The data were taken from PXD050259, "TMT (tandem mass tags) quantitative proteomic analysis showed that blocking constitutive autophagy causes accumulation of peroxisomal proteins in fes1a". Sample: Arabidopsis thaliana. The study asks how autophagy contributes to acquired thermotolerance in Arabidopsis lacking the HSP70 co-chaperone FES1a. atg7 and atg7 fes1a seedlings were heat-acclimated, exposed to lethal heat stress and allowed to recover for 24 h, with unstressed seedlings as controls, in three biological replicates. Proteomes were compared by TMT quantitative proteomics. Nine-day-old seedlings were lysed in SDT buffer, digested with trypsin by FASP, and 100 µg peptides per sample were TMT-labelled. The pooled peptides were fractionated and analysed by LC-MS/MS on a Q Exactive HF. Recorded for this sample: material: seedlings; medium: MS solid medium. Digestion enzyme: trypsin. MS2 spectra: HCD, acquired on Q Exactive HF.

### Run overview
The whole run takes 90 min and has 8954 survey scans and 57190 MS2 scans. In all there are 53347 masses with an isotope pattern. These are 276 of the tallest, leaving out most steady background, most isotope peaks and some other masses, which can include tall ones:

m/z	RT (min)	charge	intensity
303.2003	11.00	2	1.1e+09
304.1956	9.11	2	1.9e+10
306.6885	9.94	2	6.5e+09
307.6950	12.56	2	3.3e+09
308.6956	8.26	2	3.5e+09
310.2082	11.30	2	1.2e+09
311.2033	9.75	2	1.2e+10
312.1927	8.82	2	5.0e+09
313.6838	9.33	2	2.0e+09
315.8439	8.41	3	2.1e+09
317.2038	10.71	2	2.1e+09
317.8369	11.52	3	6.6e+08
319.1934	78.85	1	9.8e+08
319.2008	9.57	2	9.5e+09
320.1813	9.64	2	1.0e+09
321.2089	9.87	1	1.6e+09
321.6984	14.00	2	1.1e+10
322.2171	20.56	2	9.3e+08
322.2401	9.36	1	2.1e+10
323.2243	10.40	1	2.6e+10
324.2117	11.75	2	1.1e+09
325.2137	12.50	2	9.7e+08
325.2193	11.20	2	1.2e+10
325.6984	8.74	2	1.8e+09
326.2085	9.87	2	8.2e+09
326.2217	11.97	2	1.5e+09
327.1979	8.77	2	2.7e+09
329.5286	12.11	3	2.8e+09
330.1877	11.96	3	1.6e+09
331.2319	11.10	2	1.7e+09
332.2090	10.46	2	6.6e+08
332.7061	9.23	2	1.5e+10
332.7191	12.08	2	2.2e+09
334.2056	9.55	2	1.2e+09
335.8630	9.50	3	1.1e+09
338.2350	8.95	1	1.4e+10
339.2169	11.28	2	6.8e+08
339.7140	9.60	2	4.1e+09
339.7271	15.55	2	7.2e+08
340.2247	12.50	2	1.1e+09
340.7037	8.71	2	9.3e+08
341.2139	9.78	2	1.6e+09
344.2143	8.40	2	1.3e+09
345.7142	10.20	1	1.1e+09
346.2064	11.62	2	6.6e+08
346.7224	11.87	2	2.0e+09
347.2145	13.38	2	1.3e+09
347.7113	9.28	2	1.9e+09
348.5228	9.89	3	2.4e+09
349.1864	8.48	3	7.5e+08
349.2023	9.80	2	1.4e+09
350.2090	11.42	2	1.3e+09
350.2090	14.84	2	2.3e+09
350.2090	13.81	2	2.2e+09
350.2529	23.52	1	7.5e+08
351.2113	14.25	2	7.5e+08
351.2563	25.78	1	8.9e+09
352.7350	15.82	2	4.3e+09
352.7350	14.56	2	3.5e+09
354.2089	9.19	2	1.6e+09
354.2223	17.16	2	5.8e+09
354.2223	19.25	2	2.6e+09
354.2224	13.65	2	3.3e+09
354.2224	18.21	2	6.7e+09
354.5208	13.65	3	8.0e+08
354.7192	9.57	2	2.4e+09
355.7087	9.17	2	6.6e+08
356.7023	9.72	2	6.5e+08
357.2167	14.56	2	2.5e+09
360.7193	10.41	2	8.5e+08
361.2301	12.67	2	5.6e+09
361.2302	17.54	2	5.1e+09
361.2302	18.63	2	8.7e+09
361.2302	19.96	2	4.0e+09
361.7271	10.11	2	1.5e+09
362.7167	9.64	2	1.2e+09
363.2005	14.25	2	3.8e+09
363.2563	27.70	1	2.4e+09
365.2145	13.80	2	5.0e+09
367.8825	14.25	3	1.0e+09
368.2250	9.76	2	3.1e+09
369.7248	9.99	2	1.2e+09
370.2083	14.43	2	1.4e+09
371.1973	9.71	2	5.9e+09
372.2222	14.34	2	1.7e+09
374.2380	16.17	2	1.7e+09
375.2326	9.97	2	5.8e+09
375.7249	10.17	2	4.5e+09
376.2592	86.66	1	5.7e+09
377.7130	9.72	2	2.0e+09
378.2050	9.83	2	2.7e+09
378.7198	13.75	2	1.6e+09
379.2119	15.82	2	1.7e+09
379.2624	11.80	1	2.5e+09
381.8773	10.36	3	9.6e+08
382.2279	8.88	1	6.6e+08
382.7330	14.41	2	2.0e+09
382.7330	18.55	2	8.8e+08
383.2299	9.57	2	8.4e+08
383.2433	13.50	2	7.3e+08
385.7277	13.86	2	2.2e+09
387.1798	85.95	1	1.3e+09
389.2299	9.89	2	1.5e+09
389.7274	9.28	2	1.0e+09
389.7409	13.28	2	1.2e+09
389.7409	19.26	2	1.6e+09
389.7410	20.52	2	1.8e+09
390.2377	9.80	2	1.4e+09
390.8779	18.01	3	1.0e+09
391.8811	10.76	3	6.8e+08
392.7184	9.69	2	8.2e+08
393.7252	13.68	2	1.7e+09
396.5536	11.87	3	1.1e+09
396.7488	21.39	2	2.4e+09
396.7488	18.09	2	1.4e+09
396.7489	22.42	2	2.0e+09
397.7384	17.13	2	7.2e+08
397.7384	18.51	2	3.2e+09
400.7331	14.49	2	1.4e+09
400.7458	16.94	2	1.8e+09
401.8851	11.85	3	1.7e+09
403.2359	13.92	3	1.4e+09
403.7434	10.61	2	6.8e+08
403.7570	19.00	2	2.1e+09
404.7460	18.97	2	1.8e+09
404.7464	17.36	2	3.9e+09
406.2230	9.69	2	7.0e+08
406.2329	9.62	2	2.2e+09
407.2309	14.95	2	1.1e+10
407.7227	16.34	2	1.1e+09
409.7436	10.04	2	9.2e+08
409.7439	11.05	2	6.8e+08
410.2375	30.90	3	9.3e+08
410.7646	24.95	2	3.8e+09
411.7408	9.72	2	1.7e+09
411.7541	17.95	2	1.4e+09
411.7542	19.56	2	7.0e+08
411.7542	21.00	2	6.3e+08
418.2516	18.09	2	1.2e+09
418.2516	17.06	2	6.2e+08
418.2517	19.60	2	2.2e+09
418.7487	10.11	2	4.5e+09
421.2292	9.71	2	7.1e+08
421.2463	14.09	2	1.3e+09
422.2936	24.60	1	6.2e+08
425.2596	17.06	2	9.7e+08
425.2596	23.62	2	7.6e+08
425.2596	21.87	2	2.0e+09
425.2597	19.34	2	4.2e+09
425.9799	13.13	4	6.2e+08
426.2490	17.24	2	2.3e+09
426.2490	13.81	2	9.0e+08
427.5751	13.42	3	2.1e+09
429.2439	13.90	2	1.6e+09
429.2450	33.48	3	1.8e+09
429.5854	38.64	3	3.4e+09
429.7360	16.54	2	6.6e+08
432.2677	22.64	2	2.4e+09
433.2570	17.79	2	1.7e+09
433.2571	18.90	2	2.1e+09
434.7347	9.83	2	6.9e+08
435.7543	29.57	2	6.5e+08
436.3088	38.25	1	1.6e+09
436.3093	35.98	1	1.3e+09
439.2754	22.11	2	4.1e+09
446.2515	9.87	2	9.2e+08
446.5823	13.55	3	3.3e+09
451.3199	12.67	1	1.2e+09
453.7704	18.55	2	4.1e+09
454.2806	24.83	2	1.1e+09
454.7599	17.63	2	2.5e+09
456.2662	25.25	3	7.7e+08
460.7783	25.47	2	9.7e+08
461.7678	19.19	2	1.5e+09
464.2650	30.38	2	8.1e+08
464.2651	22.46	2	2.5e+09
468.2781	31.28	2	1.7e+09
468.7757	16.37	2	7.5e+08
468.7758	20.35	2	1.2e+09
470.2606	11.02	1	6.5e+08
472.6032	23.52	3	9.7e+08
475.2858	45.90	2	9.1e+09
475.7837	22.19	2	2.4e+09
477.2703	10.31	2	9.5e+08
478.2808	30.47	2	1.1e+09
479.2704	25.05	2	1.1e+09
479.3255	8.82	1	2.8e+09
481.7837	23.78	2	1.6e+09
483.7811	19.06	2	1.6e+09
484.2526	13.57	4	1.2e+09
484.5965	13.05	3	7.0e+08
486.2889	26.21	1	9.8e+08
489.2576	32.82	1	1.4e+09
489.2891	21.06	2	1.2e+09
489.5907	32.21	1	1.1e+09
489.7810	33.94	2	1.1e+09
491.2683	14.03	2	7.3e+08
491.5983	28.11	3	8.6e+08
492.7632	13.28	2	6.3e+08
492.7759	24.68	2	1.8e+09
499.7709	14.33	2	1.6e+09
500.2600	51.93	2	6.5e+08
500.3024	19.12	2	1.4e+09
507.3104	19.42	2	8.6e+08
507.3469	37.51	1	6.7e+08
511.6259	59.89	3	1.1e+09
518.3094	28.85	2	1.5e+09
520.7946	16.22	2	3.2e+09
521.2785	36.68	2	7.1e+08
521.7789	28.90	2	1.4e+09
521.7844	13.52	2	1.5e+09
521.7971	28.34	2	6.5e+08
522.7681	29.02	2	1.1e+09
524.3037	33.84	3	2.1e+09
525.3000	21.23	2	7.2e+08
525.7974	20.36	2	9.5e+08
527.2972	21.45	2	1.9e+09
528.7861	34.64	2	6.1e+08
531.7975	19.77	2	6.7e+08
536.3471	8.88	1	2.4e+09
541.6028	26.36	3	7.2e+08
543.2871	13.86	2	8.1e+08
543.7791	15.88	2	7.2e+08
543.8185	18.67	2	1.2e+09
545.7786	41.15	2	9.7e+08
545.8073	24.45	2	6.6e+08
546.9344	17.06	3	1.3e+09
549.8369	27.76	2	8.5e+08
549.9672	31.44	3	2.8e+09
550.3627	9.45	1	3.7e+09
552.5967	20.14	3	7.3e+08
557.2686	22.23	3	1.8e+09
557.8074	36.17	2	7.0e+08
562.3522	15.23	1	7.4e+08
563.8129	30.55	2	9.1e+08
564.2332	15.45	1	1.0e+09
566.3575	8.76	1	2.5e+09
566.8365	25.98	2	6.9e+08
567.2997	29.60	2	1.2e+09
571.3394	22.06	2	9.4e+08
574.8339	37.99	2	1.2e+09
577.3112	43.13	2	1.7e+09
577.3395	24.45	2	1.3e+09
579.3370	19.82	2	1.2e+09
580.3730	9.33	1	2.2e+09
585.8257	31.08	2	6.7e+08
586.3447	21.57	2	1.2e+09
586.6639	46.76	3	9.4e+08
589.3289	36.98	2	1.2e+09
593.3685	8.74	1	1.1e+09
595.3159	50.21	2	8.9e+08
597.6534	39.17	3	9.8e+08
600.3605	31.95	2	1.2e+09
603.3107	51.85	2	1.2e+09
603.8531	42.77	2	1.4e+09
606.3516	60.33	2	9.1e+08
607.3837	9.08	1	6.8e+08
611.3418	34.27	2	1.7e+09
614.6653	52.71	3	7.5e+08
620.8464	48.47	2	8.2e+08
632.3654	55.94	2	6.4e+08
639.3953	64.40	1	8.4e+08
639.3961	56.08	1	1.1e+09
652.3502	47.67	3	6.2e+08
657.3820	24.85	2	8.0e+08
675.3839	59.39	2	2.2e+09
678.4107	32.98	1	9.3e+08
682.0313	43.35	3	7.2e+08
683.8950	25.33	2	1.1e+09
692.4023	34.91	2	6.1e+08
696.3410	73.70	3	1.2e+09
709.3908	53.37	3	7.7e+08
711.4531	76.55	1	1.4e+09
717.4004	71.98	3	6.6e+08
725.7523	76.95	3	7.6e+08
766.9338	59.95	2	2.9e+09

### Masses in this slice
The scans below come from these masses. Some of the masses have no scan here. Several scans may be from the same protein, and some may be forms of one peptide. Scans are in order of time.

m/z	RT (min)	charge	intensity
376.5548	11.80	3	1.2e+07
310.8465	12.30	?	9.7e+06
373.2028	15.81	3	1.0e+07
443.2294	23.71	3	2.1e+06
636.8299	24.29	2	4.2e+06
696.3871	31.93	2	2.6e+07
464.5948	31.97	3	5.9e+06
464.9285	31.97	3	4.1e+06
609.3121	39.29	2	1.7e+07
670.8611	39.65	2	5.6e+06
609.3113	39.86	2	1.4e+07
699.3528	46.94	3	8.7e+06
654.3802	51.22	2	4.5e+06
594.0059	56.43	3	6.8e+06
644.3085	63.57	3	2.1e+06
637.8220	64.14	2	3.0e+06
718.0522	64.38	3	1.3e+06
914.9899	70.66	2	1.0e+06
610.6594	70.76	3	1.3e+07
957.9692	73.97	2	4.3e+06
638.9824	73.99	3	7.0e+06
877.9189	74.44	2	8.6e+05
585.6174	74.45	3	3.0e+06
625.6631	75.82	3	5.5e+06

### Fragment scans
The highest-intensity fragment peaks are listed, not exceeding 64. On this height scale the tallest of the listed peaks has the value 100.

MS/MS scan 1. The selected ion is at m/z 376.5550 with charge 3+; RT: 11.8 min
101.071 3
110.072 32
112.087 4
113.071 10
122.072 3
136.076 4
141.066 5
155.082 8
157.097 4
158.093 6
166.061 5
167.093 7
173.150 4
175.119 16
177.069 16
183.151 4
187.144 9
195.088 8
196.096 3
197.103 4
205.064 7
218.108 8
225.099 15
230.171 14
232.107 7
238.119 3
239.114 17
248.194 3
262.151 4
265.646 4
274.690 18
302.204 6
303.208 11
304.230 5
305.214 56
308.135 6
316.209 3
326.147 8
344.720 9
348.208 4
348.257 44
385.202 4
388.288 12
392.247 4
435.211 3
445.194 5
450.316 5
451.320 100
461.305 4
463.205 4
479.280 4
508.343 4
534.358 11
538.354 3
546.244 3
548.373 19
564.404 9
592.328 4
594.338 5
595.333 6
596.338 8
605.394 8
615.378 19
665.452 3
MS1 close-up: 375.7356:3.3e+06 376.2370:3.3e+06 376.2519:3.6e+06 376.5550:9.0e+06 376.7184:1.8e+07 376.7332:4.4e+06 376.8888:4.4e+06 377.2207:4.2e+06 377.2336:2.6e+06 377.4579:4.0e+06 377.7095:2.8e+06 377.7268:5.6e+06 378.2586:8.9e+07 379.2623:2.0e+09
Leading candidate: THSHTIK(+304.21) - 0.98
Annotated peaks: {"110.072": "immonium H", "232.107": "b4++", "239.114": "b2", "305.214": "cleaved tag", "308.135": "b3-H2O", "326.147": "b3", "435.211": "a4", "445.194": "b4-H2O", "451.320": "y1", "463.205": "b4", "546.244": "b5-H2O", "564.404": "y2", "665.452": "y3"}

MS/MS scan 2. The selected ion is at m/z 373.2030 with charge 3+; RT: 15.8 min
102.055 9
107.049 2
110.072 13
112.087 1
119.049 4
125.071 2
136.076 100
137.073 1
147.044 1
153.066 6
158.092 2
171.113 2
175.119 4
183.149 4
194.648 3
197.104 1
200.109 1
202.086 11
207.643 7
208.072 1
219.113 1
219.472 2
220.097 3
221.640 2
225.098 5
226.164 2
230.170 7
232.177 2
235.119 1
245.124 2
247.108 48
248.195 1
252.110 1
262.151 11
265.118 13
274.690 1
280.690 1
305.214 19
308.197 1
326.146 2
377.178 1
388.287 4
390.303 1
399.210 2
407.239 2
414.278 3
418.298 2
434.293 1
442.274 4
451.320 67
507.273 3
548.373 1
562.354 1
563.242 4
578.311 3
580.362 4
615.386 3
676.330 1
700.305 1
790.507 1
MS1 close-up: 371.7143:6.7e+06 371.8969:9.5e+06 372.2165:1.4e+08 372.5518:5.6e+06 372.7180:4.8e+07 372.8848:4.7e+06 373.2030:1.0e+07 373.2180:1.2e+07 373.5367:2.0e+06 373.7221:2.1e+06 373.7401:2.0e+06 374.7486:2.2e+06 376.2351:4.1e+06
Leading candidate: (+304.21)-IADDHSR - 0.65; else (+304.21)-HLGEDSR - 0.15
Annotated peaks, taking the likeliest candidate: {"110.072": "immonium H", "112.087": "immonium R-NH3", "158.092": "y1-NH3", "175.119": "y1", "200.109": "y3++", "245.124": "y2-NH3", "262.151": "y2", "305.214": "cleaved tag", "390.303": "a1", "399.210": "y3", "418.298": "b1", "700.305": "y6"}

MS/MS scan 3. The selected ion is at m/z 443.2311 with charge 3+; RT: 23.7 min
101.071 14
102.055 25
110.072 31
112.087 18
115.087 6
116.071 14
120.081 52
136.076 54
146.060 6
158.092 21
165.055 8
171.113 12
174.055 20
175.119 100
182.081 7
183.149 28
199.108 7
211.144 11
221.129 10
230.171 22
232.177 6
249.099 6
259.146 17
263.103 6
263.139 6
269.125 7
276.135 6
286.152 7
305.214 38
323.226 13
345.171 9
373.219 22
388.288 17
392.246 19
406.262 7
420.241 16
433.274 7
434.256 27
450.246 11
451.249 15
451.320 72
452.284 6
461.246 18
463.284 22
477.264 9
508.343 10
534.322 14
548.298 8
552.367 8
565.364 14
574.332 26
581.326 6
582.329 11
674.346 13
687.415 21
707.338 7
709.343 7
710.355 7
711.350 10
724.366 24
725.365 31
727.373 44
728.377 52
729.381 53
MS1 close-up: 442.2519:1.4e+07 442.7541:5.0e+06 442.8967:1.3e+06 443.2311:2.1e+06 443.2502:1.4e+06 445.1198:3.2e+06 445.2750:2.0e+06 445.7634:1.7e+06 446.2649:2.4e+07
Leading candidate: unidentified

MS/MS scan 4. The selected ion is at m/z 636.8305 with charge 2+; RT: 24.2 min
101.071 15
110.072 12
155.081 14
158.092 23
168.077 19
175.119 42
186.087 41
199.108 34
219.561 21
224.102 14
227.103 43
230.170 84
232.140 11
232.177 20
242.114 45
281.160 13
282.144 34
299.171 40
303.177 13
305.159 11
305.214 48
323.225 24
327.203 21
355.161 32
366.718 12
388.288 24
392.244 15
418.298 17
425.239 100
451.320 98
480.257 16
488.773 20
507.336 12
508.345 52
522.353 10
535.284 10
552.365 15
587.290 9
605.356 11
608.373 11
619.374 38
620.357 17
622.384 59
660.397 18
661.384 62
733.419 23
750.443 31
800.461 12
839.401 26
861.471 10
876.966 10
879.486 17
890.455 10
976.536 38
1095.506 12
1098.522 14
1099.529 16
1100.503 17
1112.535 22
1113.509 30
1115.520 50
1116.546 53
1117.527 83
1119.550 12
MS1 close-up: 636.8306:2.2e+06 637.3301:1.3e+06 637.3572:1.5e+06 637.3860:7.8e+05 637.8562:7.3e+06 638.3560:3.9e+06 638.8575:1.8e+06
Leading candidate: (+304.21)-ENSTSQFR - 0.90
Annotated peaks: {"101.071": "immonium Q", "158.092": "y1-NH3", "175.119": "y1", "305.159": "y2-NH3", "305.214": "cleaved tag", "839.401": "y7", "1098.522": "b7", "1099.529": "b7 isotope"}

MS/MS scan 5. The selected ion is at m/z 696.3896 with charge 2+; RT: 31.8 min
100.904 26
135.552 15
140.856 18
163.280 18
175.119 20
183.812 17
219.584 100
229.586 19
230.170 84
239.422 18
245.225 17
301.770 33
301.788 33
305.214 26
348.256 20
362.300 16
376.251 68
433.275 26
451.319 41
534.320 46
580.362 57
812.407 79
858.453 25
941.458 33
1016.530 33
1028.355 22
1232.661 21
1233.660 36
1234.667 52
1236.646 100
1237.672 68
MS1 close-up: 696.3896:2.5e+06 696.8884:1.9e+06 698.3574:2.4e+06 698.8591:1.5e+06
Leading candidate: (+304.21)-AGTYDEK(+304.21) - 0.98
Annotated peaks: {"305.214": "cleaved tag", "348.256": "a1", "376.251": "b1", "433.275": "b2", "451.319": "y1", "534.320": "b3", "580.362": "y2", "812.407": "b5", "858.453": "y4", "941.458": "b6", "1016.530": "y6"}

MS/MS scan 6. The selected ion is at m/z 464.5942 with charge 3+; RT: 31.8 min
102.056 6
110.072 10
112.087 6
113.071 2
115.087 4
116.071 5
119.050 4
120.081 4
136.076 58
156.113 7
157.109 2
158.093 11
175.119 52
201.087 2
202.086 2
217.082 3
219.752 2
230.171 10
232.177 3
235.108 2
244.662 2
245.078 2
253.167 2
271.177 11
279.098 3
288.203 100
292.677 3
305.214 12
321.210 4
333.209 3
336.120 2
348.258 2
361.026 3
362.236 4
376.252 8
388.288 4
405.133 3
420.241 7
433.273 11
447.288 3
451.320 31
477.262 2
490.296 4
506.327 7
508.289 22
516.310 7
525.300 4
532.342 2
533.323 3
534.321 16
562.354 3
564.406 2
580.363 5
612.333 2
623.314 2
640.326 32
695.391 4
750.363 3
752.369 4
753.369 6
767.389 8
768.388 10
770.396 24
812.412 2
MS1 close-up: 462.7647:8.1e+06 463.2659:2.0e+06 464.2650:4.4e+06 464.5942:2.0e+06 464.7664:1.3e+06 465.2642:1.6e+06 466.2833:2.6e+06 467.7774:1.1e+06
The same neutral mass as scan 5, in a different charge state and at about the same time. The peaks in common include scan 5's b1, b2, b3, b5, y1 and y2.
Leading candidate: (+304.21)-AGTYDEK(+304.21) - 0.99
Annotated peaks: {"102.056": "immonium E", "136.076": "immonium Y", "305.214": "cleaved tag", "348.258": "a1", "376.252": "b1", "433.273": "b2", "451.320": "y1", "506.327": "a3", "516.310": "b3-H2O", "534.321": "b3", "562.354": "y2-H2O", "580.363": "y2", "695.391": "y3", "812.412": "b5"}

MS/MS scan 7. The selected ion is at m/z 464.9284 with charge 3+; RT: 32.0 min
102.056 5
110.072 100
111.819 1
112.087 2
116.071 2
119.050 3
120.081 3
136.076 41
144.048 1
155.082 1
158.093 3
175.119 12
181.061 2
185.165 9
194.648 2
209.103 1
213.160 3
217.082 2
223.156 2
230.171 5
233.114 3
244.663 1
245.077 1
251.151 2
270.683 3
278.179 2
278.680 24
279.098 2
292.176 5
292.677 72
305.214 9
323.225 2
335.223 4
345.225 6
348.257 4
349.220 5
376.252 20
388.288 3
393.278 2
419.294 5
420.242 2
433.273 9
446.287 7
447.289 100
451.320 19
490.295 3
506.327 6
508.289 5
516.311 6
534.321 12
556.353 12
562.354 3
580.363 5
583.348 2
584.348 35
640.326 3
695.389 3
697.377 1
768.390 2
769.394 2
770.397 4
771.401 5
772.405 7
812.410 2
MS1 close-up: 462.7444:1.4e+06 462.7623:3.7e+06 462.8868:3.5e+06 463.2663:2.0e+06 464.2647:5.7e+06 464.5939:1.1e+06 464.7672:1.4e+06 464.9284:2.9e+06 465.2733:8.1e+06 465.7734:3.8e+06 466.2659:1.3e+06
Leading candidate: (+304.21)-AGTYDEK(+304.21) picked at isotope +1 - 0.99
Annotated peaks: {"102.056": "immonium E", "136.076": "immonium Y", "305.214": "cleaved tag", "348.257": "a1", "376.252": "b1", "433.273": "b2", "451.320": "y1", "506.327": "a3", "516.311": "b3-H2O", "534.321": "b3", "562.354": "y2-H2O", "580.363": "y2", "695.389": "y3", "812.410": "b5"}

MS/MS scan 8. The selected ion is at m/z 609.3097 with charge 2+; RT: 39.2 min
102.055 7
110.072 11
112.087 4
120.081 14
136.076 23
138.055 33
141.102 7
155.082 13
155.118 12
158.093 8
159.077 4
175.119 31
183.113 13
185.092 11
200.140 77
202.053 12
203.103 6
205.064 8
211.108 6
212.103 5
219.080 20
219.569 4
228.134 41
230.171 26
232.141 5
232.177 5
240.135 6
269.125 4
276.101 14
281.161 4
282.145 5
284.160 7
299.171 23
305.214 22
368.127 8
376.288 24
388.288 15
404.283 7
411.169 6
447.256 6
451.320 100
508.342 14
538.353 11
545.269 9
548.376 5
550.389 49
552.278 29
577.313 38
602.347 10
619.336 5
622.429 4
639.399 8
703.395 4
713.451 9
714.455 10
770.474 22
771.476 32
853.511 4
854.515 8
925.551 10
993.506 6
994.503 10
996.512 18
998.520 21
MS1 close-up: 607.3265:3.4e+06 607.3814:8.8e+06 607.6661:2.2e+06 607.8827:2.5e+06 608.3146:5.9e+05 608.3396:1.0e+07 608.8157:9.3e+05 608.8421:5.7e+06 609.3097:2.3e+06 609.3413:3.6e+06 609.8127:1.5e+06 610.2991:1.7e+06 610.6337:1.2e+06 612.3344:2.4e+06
Leading candidate: (+304.21)-VM(+15.99)DTFER - 0.90
Annotated peaks: {"102.055": "immonium E", "112.087": "immonium R-NH3", "120.081": "immonium F", "158.093": "y1-NH3", "175.119": "y1", "305.214": "cleaved tag", "376.288": "a1", "404.283": "b1", "552.278": "y4", "577.313": "precursor-CH4SO++", "602.347": "b3-CH4SO", "703.395": "b4-CH4SO"}

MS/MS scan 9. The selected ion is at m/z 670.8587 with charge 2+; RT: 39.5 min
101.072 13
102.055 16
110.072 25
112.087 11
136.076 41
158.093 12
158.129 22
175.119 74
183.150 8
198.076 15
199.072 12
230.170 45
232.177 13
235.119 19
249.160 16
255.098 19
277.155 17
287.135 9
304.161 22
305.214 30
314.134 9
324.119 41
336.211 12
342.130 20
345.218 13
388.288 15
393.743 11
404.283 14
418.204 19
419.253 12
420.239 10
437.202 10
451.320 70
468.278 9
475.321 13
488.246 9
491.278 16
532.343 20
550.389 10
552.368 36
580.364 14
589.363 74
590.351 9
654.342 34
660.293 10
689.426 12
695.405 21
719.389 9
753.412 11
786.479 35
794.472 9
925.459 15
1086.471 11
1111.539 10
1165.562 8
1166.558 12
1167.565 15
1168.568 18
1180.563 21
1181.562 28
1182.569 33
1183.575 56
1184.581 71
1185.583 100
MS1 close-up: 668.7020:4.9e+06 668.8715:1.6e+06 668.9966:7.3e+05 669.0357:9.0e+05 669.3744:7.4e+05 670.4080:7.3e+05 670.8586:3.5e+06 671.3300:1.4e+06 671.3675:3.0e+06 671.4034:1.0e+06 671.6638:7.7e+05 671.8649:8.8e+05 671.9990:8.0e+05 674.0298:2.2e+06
Leading candidate: (+304.21)-NLYVENER - 0.99
Annotated peaks: {"102.055": "immonium E", "112.087": "immonium R-NH3", "136.076": "immonium Y", "158.093": "y1-NH3", "175.119": "y1", "287.135": "y2-NH3", "304.161": "y2", "305.214": "cleaved tag", "418.204": "y3", "419.253": "b1", "532.343": "b2", "695.405": "b3", "794.472": "b4"}

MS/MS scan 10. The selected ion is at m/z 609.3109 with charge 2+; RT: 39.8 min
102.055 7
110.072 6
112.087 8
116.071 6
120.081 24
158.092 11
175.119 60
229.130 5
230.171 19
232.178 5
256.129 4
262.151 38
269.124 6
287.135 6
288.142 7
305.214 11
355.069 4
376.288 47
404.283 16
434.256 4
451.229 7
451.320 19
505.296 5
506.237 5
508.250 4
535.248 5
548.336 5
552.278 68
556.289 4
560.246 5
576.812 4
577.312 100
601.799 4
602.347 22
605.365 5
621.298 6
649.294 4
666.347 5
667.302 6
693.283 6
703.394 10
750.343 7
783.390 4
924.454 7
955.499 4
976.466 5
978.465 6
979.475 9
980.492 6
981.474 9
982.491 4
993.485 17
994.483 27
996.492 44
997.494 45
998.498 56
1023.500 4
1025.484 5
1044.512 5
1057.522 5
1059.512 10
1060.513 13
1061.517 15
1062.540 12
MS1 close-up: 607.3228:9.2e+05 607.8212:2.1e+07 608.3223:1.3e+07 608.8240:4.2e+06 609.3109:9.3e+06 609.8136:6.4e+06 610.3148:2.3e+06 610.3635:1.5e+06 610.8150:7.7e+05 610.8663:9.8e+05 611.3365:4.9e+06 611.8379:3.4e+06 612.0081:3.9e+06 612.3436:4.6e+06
Same precursor as scan 8. Shared peaks include scan 8's b1, y1 and y4.
Leading candidate: (+304.21)-VM(+15.99)DTFER - 0.98
Annotated peaks: {"102.055": "immonium E", "112.087": "immonium R-NH3", "120.081": "immonium F", "158.092": "y1-NH3", "175.119": "y1", "287.135": "y2-NH3", "305.214": "cleaved tag", "376.288": "a1", "404.283": "b1", "451.229": "y3", "535.248": "y4-NH3", "552.278": "y4", "577.312": "precursor-CH4SO++", "602.347": "b3-CH4SO", "649.294": "y5-H2O", "666.347": "b3", "667.302": "y5", "703.394": "b4-CH4SO", "750.343": "y6-CH4SO", "1025.484": "b6-H2O"}

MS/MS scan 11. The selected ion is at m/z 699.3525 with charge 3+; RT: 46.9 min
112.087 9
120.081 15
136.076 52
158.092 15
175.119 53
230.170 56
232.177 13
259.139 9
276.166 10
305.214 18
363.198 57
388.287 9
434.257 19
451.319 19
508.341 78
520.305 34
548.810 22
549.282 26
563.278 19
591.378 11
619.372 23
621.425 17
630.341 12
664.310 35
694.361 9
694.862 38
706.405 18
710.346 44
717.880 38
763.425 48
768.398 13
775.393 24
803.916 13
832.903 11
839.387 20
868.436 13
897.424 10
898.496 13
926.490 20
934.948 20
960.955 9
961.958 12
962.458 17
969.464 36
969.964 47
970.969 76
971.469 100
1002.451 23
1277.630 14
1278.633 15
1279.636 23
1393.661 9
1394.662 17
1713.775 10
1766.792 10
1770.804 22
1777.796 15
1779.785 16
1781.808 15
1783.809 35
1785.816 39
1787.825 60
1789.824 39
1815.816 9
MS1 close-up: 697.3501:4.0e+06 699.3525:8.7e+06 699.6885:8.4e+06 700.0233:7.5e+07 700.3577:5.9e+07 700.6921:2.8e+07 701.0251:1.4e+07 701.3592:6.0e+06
Leading candidate: (+304.21)-SQVSGYM(+15.99)GDDDLGK(+304.21) - 0.99
Annotated peaks: {"136.076": "immonium Y", "305.214": "cleaved tag", "451.319": "y1", "508.341": "y2", "520.305": "b2", "591.378": "a3", "619.372": "b3", "621.425": "y3", "706.405": "b4", "763.425": "b5", "898.496": "a6", "926.490": "b6"}

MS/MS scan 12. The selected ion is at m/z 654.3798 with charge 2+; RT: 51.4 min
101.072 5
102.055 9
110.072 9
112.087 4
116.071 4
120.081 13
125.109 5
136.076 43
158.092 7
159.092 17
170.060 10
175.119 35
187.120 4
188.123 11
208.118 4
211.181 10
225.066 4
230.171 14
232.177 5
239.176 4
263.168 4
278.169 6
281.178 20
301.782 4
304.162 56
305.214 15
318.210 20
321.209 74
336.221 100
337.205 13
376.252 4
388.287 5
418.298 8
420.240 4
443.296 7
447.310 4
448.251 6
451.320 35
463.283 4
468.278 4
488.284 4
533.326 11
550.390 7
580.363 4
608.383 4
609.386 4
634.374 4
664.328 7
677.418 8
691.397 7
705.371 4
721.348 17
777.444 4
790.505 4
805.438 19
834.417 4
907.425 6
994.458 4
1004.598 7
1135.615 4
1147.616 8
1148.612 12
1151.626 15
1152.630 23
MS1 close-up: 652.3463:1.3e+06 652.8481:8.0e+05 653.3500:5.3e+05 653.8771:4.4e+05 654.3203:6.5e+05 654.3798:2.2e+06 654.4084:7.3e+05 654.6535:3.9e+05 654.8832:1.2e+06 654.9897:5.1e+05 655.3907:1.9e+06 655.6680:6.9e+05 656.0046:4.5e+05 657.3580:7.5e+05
Leading candidate: (+304.21)-GTLTIVDER - 0.98
Annotated peaks: {"102.055": "immonium E", "112.087": "immonium R-NH3", "158.092": "y1-NH3", "175.119": "y1", "304.162": "y2", "305.214": "cleaved tag", "463.283": "b2", "677.418": "b4", "790.505": "b5", "1004.598": "b7"}

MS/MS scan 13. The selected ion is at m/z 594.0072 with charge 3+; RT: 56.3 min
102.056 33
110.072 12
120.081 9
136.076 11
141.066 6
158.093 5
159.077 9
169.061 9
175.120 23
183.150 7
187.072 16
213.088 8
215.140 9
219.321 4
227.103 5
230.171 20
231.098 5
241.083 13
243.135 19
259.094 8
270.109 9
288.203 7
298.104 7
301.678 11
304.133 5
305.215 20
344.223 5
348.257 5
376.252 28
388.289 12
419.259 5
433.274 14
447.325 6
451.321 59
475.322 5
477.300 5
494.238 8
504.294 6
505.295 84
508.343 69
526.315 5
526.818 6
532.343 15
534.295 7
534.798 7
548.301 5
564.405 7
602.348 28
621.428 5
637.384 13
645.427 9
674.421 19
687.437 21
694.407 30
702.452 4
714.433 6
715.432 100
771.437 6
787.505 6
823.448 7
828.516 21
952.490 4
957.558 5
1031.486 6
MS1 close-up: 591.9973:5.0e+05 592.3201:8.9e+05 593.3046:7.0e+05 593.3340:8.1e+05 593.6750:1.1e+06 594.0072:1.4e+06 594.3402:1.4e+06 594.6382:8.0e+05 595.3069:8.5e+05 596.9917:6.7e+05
Leading candidate: (+304.21)-AEPILEEGEGK(+304.21) - 0.99
Annotated peaks: {"102.056": "immonium E", "159.077": "int EG-CO", "169.061": "int EG-H2O", "187.072": "int EG", "215.140": "int LE-CO", "227.103": "int EP", "231.098": "int EE-CO", "241.083": "int EE-H2O", "243.135": "int LE", "259.094": "int EE", "305.215": "cleaved tag", "348.257": "a1", "376.252": "b1", "451.321": "y1", "477.300": "a2", "505.295": "b2", "508.343": "y2", "602.348": "b3", "637.384": "y3", "687.437": "a4", "694.407": "y4", "715.432": "b4", "823.448": "y5", "828.516": "b5", "952.490": "y6", "957.558": "b6"}

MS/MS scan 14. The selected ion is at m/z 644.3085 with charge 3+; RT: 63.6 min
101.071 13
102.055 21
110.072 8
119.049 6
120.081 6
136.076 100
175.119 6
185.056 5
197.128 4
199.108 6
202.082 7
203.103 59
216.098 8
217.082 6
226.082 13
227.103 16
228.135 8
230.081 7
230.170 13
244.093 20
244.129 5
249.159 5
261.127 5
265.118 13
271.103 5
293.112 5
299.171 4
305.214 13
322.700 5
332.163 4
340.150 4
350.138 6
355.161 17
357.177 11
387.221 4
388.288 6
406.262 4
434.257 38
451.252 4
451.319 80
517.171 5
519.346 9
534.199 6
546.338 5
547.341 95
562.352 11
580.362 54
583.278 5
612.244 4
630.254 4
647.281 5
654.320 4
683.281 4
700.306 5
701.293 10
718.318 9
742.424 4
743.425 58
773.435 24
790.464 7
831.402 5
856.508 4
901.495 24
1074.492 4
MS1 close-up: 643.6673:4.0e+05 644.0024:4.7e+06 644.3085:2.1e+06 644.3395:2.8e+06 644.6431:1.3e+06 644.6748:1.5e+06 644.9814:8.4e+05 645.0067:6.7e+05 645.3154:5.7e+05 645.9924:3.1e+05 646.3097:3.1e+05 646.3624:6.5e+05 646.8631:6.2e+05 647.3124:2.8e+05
Leading candidate: (+304.21)-ELPEQIDTSTYM(+15.99)PS - 0.90
Annotated peaks: {"101.071": "immonium Q", "102.055": "immonium E", "136.076": "immonium Y", "203.103": "y2", "305.214": "cleaved tag", "350.138": "y3", "355.161": "int PEQ", "357.177": "int QID", "406.262": "a1", "434.257": "b1", "519.346": "a2", "547.341": "b2", "773.435": "b4", "901.495": "b5"}

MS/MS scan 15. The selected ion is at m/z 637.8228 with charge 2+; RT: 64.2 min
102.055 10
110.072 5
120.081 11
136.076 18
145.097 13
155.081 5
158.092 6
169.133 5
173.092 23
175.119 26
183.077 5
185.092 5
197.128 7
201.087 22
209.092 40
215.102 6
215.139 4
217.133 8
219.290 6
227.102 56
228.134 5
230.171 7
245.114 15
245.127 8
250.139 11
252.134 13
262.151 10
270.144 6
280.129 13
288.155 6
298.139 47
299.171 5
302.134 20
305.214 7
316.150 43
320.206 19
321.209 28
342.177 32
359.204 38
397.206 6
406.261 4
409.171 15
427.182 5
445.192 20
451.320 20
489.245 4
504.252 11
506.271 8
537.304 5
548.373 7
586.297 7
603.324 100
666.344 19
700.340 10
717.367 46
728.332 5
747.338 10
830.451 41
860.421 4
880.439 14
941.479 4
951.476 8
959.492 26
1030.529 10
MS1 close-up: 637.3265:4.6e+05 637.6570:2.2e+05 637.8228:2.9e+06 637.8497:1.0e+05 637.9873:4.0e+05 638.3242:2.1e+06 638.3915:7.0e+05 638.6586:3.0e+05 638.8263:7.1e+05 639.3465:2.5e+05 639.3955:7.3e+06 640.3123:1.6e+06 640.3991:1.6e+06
Leading candidate: (+42.01)-TTAELNPFPSR - 0.99
Annotated peaks: {"102.055": "immonium E", "120.081": "immonium F", "145.097": "int TA-CO", "155.081": "int TA-H2O", "158.092": "y1-NH3", "173.092": "int TA", "175.119": "y1", "183.077": "int AE-H2O", "185.092": "int PS", "201.087": "int AE", "227.102": "b2-H2O", "228.134": "int LN", "245.114": "b2", "245.127": "y2-NH3", "262.151": "y2", "288.155": "a3", "298.139": "b3-H2O", "302.134": "int TAE", "316.150": "b3", "342.177": "y3-NH3", "359.204": "y3", "427.182": "b4-H2O", "445.192": "b4", "489.245": "y4-NH3", "506.271": "y4", "586.297": "y5-NH3", "603.324": "y5", "700.340": "y6-NH3", "717.367": "y6", "830.451": "y7", "941.479": "y8-H2O", "959.492": "y8", "1030.529": "y9"}

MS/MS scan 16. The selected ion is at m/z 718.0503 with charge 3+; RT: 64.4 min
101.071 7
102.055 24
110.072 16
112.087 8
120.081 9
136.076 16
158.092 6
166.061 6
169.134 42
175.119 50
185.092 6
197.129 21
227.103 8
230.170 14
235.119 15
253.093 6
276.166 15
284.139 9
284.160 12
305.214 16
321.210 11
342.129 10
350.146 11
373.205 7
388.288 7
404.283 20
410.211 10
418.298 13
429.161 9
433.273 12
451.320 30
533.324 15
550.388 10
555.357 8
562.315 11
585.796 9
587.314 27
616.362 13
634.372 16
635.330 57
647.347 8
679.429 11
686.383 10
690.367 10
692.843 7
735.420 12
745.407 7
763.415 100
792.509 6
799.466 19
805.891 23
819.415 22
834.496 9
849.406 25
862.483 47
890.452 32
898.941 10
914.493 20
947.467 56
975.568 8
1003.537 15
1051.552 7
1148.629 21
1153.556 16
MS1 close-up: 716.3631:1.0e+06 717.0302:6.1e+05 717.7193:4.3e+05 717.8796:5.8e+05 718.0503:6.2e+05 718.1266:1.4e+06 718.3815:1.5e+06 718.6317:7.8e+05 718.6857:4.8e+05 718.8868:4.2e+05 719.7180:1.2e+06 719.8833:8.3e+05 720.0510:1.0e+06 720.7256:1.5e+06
Leading candidate: (+304.21)-QEQEALPHDLVPSLDR picked at isotope +1 - 0.99
Annotated peaks: {"101.071": "immonium Q", "102.055": "immonium E", "110.072": "immonium H", "112.087": "immonium R-NH3", "158.092": "y1-NH3", "175.119": "y1", "284.160": "int VPS", "305.214": "cleaved tag", "350.146": "int PHD", "433.273": "b1", "562.315": "b2", "587.314": "y5", "686.383": "y6", "690.367": "b3", "799.466": "y7", "819.415": "b4", "890.452": "b5", "914.493": "y8", "1003.537": "b6", "1051.552": "y9"}

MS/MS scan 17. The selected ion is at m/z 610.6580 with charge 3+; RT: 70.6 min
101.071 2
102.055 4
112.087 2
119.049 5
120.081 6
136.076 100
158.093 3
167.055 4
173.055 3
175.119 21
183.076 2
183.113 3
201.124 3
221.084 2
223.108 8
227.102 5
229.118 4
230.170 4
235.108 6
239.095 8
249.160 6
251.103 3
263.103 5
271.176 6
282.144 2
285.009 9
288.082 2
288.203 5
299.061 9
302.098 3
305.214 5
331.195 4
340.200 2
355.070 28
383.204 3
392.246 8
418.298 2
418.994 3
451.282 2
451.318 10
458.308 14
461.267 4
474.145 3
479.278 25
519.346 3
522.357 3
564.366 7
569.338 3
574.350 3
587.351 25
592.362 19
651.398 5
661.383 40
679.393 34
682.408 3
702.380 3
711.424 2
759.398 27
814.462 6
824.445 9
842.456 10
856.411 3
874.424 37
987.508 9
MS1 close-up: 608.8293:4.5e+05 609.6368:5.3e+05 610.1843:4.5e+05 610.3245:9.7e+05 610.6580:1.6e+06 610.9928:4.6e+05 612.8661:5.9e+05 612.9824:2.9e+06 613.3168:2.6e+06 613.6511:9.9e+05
Leading candidate: (+304.21)-SSISYIDGDEGILR picked at isotope +1 - 0.99
Annotated peaks: {"102.055": "immonium E", "112.087": "immonium R-NH3", "136.076": "immonium Y", "158.093": "y1-NH3", "173.055": "int DG", "175.119": "y1", "183.113": "int SI-H2O", "201.124": "int SI", "223.108": "int SY-CO", "229.118": "int ID", "251.103": "int SY", "271.176": "y2-NH3", "288.082": "int DGD", "288.203": "y2", "302.098": "int GDE", "305.214": "cleaved tag", "392.246": "b1", "451.282": "a2", "458.308": "y4", "461.267": "b2-H2O", "479.278": "b2", "564.366": "a3", "569.338": "y5-H2O", "574.350": "b3-H2O", "587.351": "y5", "592.362": "b3", "651.398": "a4", "661.383": "b4-H2O", "679.393": "b4", "702.380": "y6", "759.398": "y7", "814.462": "a5", "824.445": "b5-H2O", "842.456": "b5", "856.411": "y8-H2O", "874.424": "y8", "987.508": "y9"}

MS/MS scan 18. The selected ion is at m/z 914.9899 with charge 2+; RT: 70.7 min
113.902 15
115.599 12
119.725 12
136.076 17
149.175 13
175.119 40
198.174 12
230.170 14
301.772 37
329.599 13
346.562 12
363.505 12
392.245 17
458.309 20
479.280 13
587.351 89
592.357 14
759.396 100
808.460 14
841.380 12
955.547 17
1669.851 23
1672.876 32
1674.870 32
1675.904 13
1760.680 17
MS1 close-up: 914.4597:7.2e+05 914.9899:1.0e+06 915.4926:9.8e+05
Leading candidate: (+304.21)-SSISYIDGDEGILR - 0.90
Annotated peaks: {"136.076": "immonium Y", "175.119": "y1", "392.245": "b1", "458.309": "y4", "479.280": "b2", "587.351": "y5", "592.357": "b3", "759.396": "y7", "955.547": "b6"}

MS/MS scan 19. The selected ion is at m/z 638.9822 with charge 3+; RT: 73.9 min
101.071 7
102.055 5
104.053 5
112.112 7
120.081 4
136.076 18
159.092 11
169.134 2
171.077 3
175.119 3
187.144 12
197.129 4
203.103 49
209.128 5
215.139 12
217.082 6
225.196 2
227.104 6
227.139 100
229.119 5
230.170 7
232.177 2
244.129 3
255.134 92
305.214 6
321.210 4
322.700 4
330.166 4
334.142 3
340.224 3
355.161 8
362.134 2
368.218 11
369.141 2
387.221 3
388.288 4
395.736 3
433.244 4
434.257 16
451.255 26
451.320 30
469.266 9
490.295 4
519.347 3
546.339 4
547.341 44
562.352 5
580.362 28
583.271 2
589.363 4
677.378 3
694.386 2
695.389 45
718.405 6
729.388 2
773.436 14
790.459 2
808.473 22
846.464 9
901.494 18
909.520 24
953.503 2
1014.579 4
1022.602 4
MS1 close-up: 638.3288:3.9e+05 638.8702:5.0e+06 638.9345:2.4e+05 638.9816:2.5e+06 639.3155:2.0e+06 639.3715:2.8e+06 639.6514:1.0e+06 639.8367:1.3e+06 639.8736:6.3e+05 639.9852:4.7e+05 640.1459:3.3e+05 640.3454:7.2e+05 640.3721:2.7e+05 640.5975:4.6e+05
Compared with scan 14, this peptide measures about 15.98 Da lighter. Shared peaks include that scan's b1, b2, b4, b5 and y2.
Leading candidate: (+304.21)-ELPEQIDTSTYMPS - 0.99
Annotated peaks: {"101.071": "immonium Q", "102.055": "immonium E", "104.053": "immonium M", "136.076": "immonium Y", "203.103": "y2", "305.214": "cleaved tag", "330.166": "int IDT", "334.142": "y3", "355.161": "int PEQ", "434.257": "b1", "519.347": "a2", "547.341": "b2", "583.271": "int PEQID", "773.436": "b4", "901.494": "b5", "1014.579": "b6"}

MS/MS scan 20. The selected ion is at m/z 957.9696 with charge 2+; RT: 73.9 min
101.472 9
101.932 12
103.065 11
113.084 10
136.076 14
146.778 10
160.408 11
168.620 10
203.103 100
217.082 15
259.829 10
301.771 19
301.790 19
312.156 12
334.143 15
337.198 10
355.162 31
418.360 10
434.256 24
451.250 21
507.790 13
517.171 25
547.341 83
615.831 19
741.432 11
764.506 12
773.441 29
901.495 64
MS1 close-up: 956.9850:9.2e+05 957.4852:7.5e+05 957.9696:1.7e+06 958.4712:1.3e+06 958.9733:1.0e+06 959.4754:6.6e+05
The same neutral mass as scan 19, in a different charge state and at about the same time. Shared peaks include scan 19's b1, b2, b4, b5, y2 and y3.
Leading candidate: (+304.21)-ELPEQIDTSTYMPS - 0.90
Annotated peaks: {"136.076": "immonium Y", "203.103": "y2", "217.082": "int DT", "334.143": "y3", "355.162": "int PEQ", "434.256": "b1", "547.341": "b2", "773.441": "b4", "901.495": "b5"}

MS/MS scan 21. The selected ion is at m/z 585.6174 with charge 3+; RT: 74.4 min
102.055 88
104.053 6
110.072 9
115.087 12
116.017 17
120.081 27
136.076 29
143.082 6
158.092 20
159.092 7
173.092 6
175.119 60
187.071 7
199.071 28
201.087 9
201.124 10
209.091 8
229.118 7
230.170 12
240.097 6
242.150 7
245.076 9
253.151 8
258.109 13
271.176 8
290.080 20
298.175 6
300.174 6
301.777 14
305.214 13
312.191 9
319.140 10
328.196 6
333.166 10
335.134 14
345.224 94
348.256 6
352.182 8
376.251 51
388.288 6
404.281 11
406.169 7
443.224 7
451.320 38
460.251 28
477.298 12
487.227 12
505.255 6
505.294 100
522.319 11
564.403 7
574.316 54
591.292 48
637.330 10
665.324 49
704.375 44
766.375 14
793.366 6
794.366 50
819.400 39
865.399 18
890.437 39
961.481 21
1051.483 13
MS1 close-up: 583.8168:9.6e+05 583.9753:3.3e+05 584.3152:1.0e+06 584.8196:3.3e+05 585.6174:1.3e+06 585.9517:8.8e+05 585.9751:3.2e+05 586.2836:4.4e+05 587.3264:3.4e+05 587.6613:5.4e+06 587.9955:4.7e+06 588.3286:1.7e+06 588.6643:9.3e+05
Leading candidate: (+304.21)-AEC(+57.02)EAADLMDGLR - 0.99
Annotated peaks: {"102.055": "immonium E", "104.053": "immonium M", "115.087": "int AA-CO", "143.082": "int AA", "158.092": "y1-NH3", "173.092": "int EA-CO", "175.119": "y1", "187.071": "int AD", "201.087": "int EA", "201.124": "int DL-CO", "229.118": "int DL", "258.109": "int AAD", "271.176": "y2-NH3", "290.080": "int EC(+57.02)", "305.214": "cleaved tag", "328.196": "y3-NH3", "345.224": "y3", "348.256": "a1", "376.251": "b1", "443.224": "y4-NH3", "460.251": "y4", "477.298": "a2", "505.294": "b2", "591.292": "y5", "637.330": "a3", "665.324": "b3", "704.375": "y6", "766.375": "a4", "794.366": "b4", "819.400": "y7", "865.399": "b5", "890.437": "y8", "961.481": "y9"}

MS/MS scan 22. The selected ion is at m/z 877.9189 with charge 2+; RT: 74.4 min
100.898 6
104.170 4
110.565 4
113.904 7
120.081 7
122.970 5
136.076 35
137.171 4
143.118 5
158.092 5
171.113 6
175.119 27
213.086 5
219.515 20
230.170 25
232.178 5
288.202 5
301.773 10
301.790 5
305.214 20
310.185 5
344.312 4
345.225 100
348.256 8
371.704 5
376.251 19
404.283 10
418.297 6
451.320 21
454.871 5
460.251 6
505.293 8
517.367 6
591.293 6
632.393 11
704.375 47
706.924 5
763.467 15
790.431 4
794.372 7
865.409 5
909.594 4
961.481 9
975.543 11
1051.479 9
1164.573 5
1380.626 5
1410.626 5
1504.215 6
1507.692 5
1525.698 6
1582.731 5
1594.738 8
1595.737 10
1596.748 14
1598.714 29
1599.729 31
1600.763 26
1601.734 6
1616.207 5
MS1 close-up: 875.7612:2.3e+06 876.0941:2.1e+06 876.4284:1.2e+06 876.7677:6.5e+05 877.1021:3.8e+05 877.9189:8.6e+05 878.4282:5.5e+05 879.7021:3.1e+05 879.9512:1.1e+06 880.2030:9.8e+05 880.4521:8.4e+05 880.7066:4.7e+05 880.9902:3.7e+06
The same neutral mass as scan 21, in a different charge state and at about the same time. Recurring here: scan 21's b4, b5, y1, y3, y4, y5, y6 and y9.
Leading candidate: (+304.21)-AEC(+57.02)EAADLMDGLR - 0.99
Annotated peaks: {"158.092": "y1-NH3", "175.119": "y1", "288.202": "y2", "305.214": "cleaved tag", "345.225": "y3", "348.256": "a1", "376.251": "b1", "460.251": "y4", "505.293": "b2", "591.293": "y5", "704.375": "y6", "794.372": "b4", "865.409": "b5", "961.481": "y9", "1051.479": "b7", "1164.573": "b8", "1410.626": "b10"}

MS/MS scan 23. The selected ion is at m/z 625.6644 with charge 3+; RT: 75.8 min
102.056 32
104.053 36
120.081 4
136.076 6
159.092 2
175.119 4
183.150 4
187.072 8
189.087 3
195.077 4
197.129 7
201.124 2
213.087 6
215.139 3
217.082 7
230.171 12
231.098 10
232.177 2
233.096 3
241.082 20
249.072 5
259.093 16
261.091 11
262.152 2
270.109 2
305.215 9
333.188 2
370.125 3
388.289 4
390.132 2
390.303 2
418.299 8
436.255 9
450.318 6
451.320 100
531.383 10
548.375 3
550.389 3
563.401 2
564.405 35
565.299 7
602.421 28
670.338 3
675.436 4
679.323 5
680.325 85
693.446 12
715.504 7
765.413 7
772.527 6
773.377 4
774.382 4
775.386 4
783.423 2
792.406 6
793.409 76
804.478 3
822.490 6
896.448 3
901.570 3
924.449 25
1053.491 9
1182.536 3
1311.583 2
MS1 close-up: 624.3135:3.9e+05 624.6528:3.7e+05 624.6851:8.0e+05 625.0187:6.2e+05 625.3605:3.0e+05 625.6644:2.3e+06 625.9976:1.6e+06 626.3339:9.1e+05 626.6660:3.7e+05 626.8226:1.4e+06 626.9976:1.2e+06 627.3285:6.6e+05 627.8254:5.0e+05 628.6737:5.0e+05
Leading candidate: (+304.21)-MEDLMEEEIK(+304.21) - 0.99
Annotated peaks: {"102.056": "immonium E", "104.053": "immonium M", "231.098": "int EE-CO", "233.096": "int ME-CO", "241.082": "int EE-H2O", "259.093": "int EE", "261.091": "int ME", "305.215": "cleaved tag", "390.132": "int MEE", "436.255": "b1", "451.320": "y1", "564.405": "y2", "565.299": "b2", "675.436": "y3-H2O", "680.325": "b3", "693.446": "y3", "765.413": "a4", "793.409": "b4", "804.478": "y4-H2O", "822.490": "y4", "896.448": "a5", "924.449": "b5", "1053.491": "b6", "1182.536": "b7", "1311.583": "b8"}

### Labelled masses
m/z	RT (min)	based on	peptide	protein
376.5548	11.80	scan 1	THSHTIK(+304.21)	GMP synthase [glutamine-hydrolyzing] (Q9CAD1)
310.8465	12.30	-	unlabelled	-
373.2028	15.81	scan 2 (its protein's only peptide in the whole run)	(+304.21)-IADDHSR (uncertain)	LWD1, if the peptide is right (rests on one peptide)
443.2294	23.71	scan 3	unlabelled	-
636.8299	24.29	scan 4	(+304.21)-ENSTSQFR	RHIP1
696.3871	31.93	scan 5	(+304.21)-AGTYDEK(+304.21)	At3g15020
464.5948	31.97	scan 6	(+304.21)-AGTYDEK(+304.21)	At3g15020
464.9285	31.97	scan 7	(+304.21)-AGTYDEK(+304.21) picked at isotope +1	At3g15020
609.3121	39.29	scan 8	(+304.21)-VM(+15.99)DTFER	GMP synthase [glutamine-hydrolyzing] (Q9CAD1)
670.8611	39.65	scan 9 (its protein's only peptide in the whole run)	(+304.21)-NLYVENER	PSD1 (rests on one peptide)
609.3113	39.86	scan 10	(+304.21)-VM(+15.99)DTFER	GMP synthase [glutamine-hydrolyzing] (Q9CAD1)
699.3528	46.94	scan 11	(+304.21)-SQVSGYM(+15.99)GDDDLGK(+304.21)	At3g15020
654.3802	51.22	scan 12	(+304.21)-GTLTIVDER	CSY3
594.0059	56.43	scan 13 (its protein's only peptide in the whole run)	(+304.21)-AEPILEEGEGK(+304.21)	5MAT (rests on one peptide)
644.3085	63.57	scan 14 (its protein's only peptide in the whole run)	(+304.21)-ELPEQIDTSTYM(+15.99)PS	RH56 (or a close relative) (rests on one peptide)
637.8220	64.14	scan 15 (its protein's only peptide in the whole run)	(+42.01)-TTAELNPFPSR	FGGY carbohydrate kinase domain-containing protein (A0A5S9XZF4) (rests on one peptide)
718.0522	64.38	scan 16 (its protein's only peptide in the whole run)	(+304.21)-QEQEALPHDLVPSLDR picked at isotope +1	5MAT (rests on one peptide)
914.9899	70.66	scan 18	(+304.21)-SSISYIDGDEGILR	CSY3 (or a close relative)
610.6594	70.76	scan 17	(+304.21)-SSISYIDGDEGILR picked at isotope +1	CSY3 (or a close relative)
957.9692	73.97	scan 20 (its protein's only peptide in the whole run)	(+304.21)-ELPEQIDTSTYMPS	RH56 (or a close relative) (rests on one peptide)
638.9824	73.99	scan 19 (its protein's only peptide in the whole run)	(+304.21)-ELPEQIDTSTYMPS	RH56 (or a close relative) (rests on one peptide)
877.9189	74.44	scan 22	(+304.21)-AEC(+57.02)EAADLMDGLR	RHIP1
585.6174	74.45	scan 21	(+304.21)-AEC(+57.02)EAADLMDGLR	RHIP1
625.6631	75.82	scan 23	(+304.21)-MEDLMEEEIK(+304.21)	GMP synthase [glutamine-hydrolyzing] (Q9CAD1)

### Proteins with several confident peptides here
- Scans 1, 8, 10 and 23: 3 peptides of GMP synthase [glutamine-hydrolyzing] (At1g63660, Q9CAD1). These scans cover residues 209-218, 273-279 and 358-364 of its 534 residues.
- Scans 4, 21 and 22: 2 peptides of RGS1-HXK1-interacting protein 1 (RHIP1, Q84K90). These scans cover residues 71-78 and 209-221 of its 263 residues.
- Scans 5, 6, 7 and 11: 2 peptides of Malate dehydrogenase 2, mitochondrial (At3g15020, Q9LKA3). These scans cover residues 80-93 and 163-169 of its 341 residues.
- Scans 12, 17 and 18: 2 peptides of Citrate synthase 3, peroxisomal (CSY3, Q9SJH7). These scans cover residues 47-55 and 102-115 of its 509 residues. 1 of the peptides could also come from a close relative.
- Scans 13 and 16: 2 peptides of Malonyl-CoA:anthocyanidin 5-O-glucoside-6''-O-malonyltransferase (5MAT, Q9LJB4). These scans cover residues 183-198 and 328-338 of its 449 residues.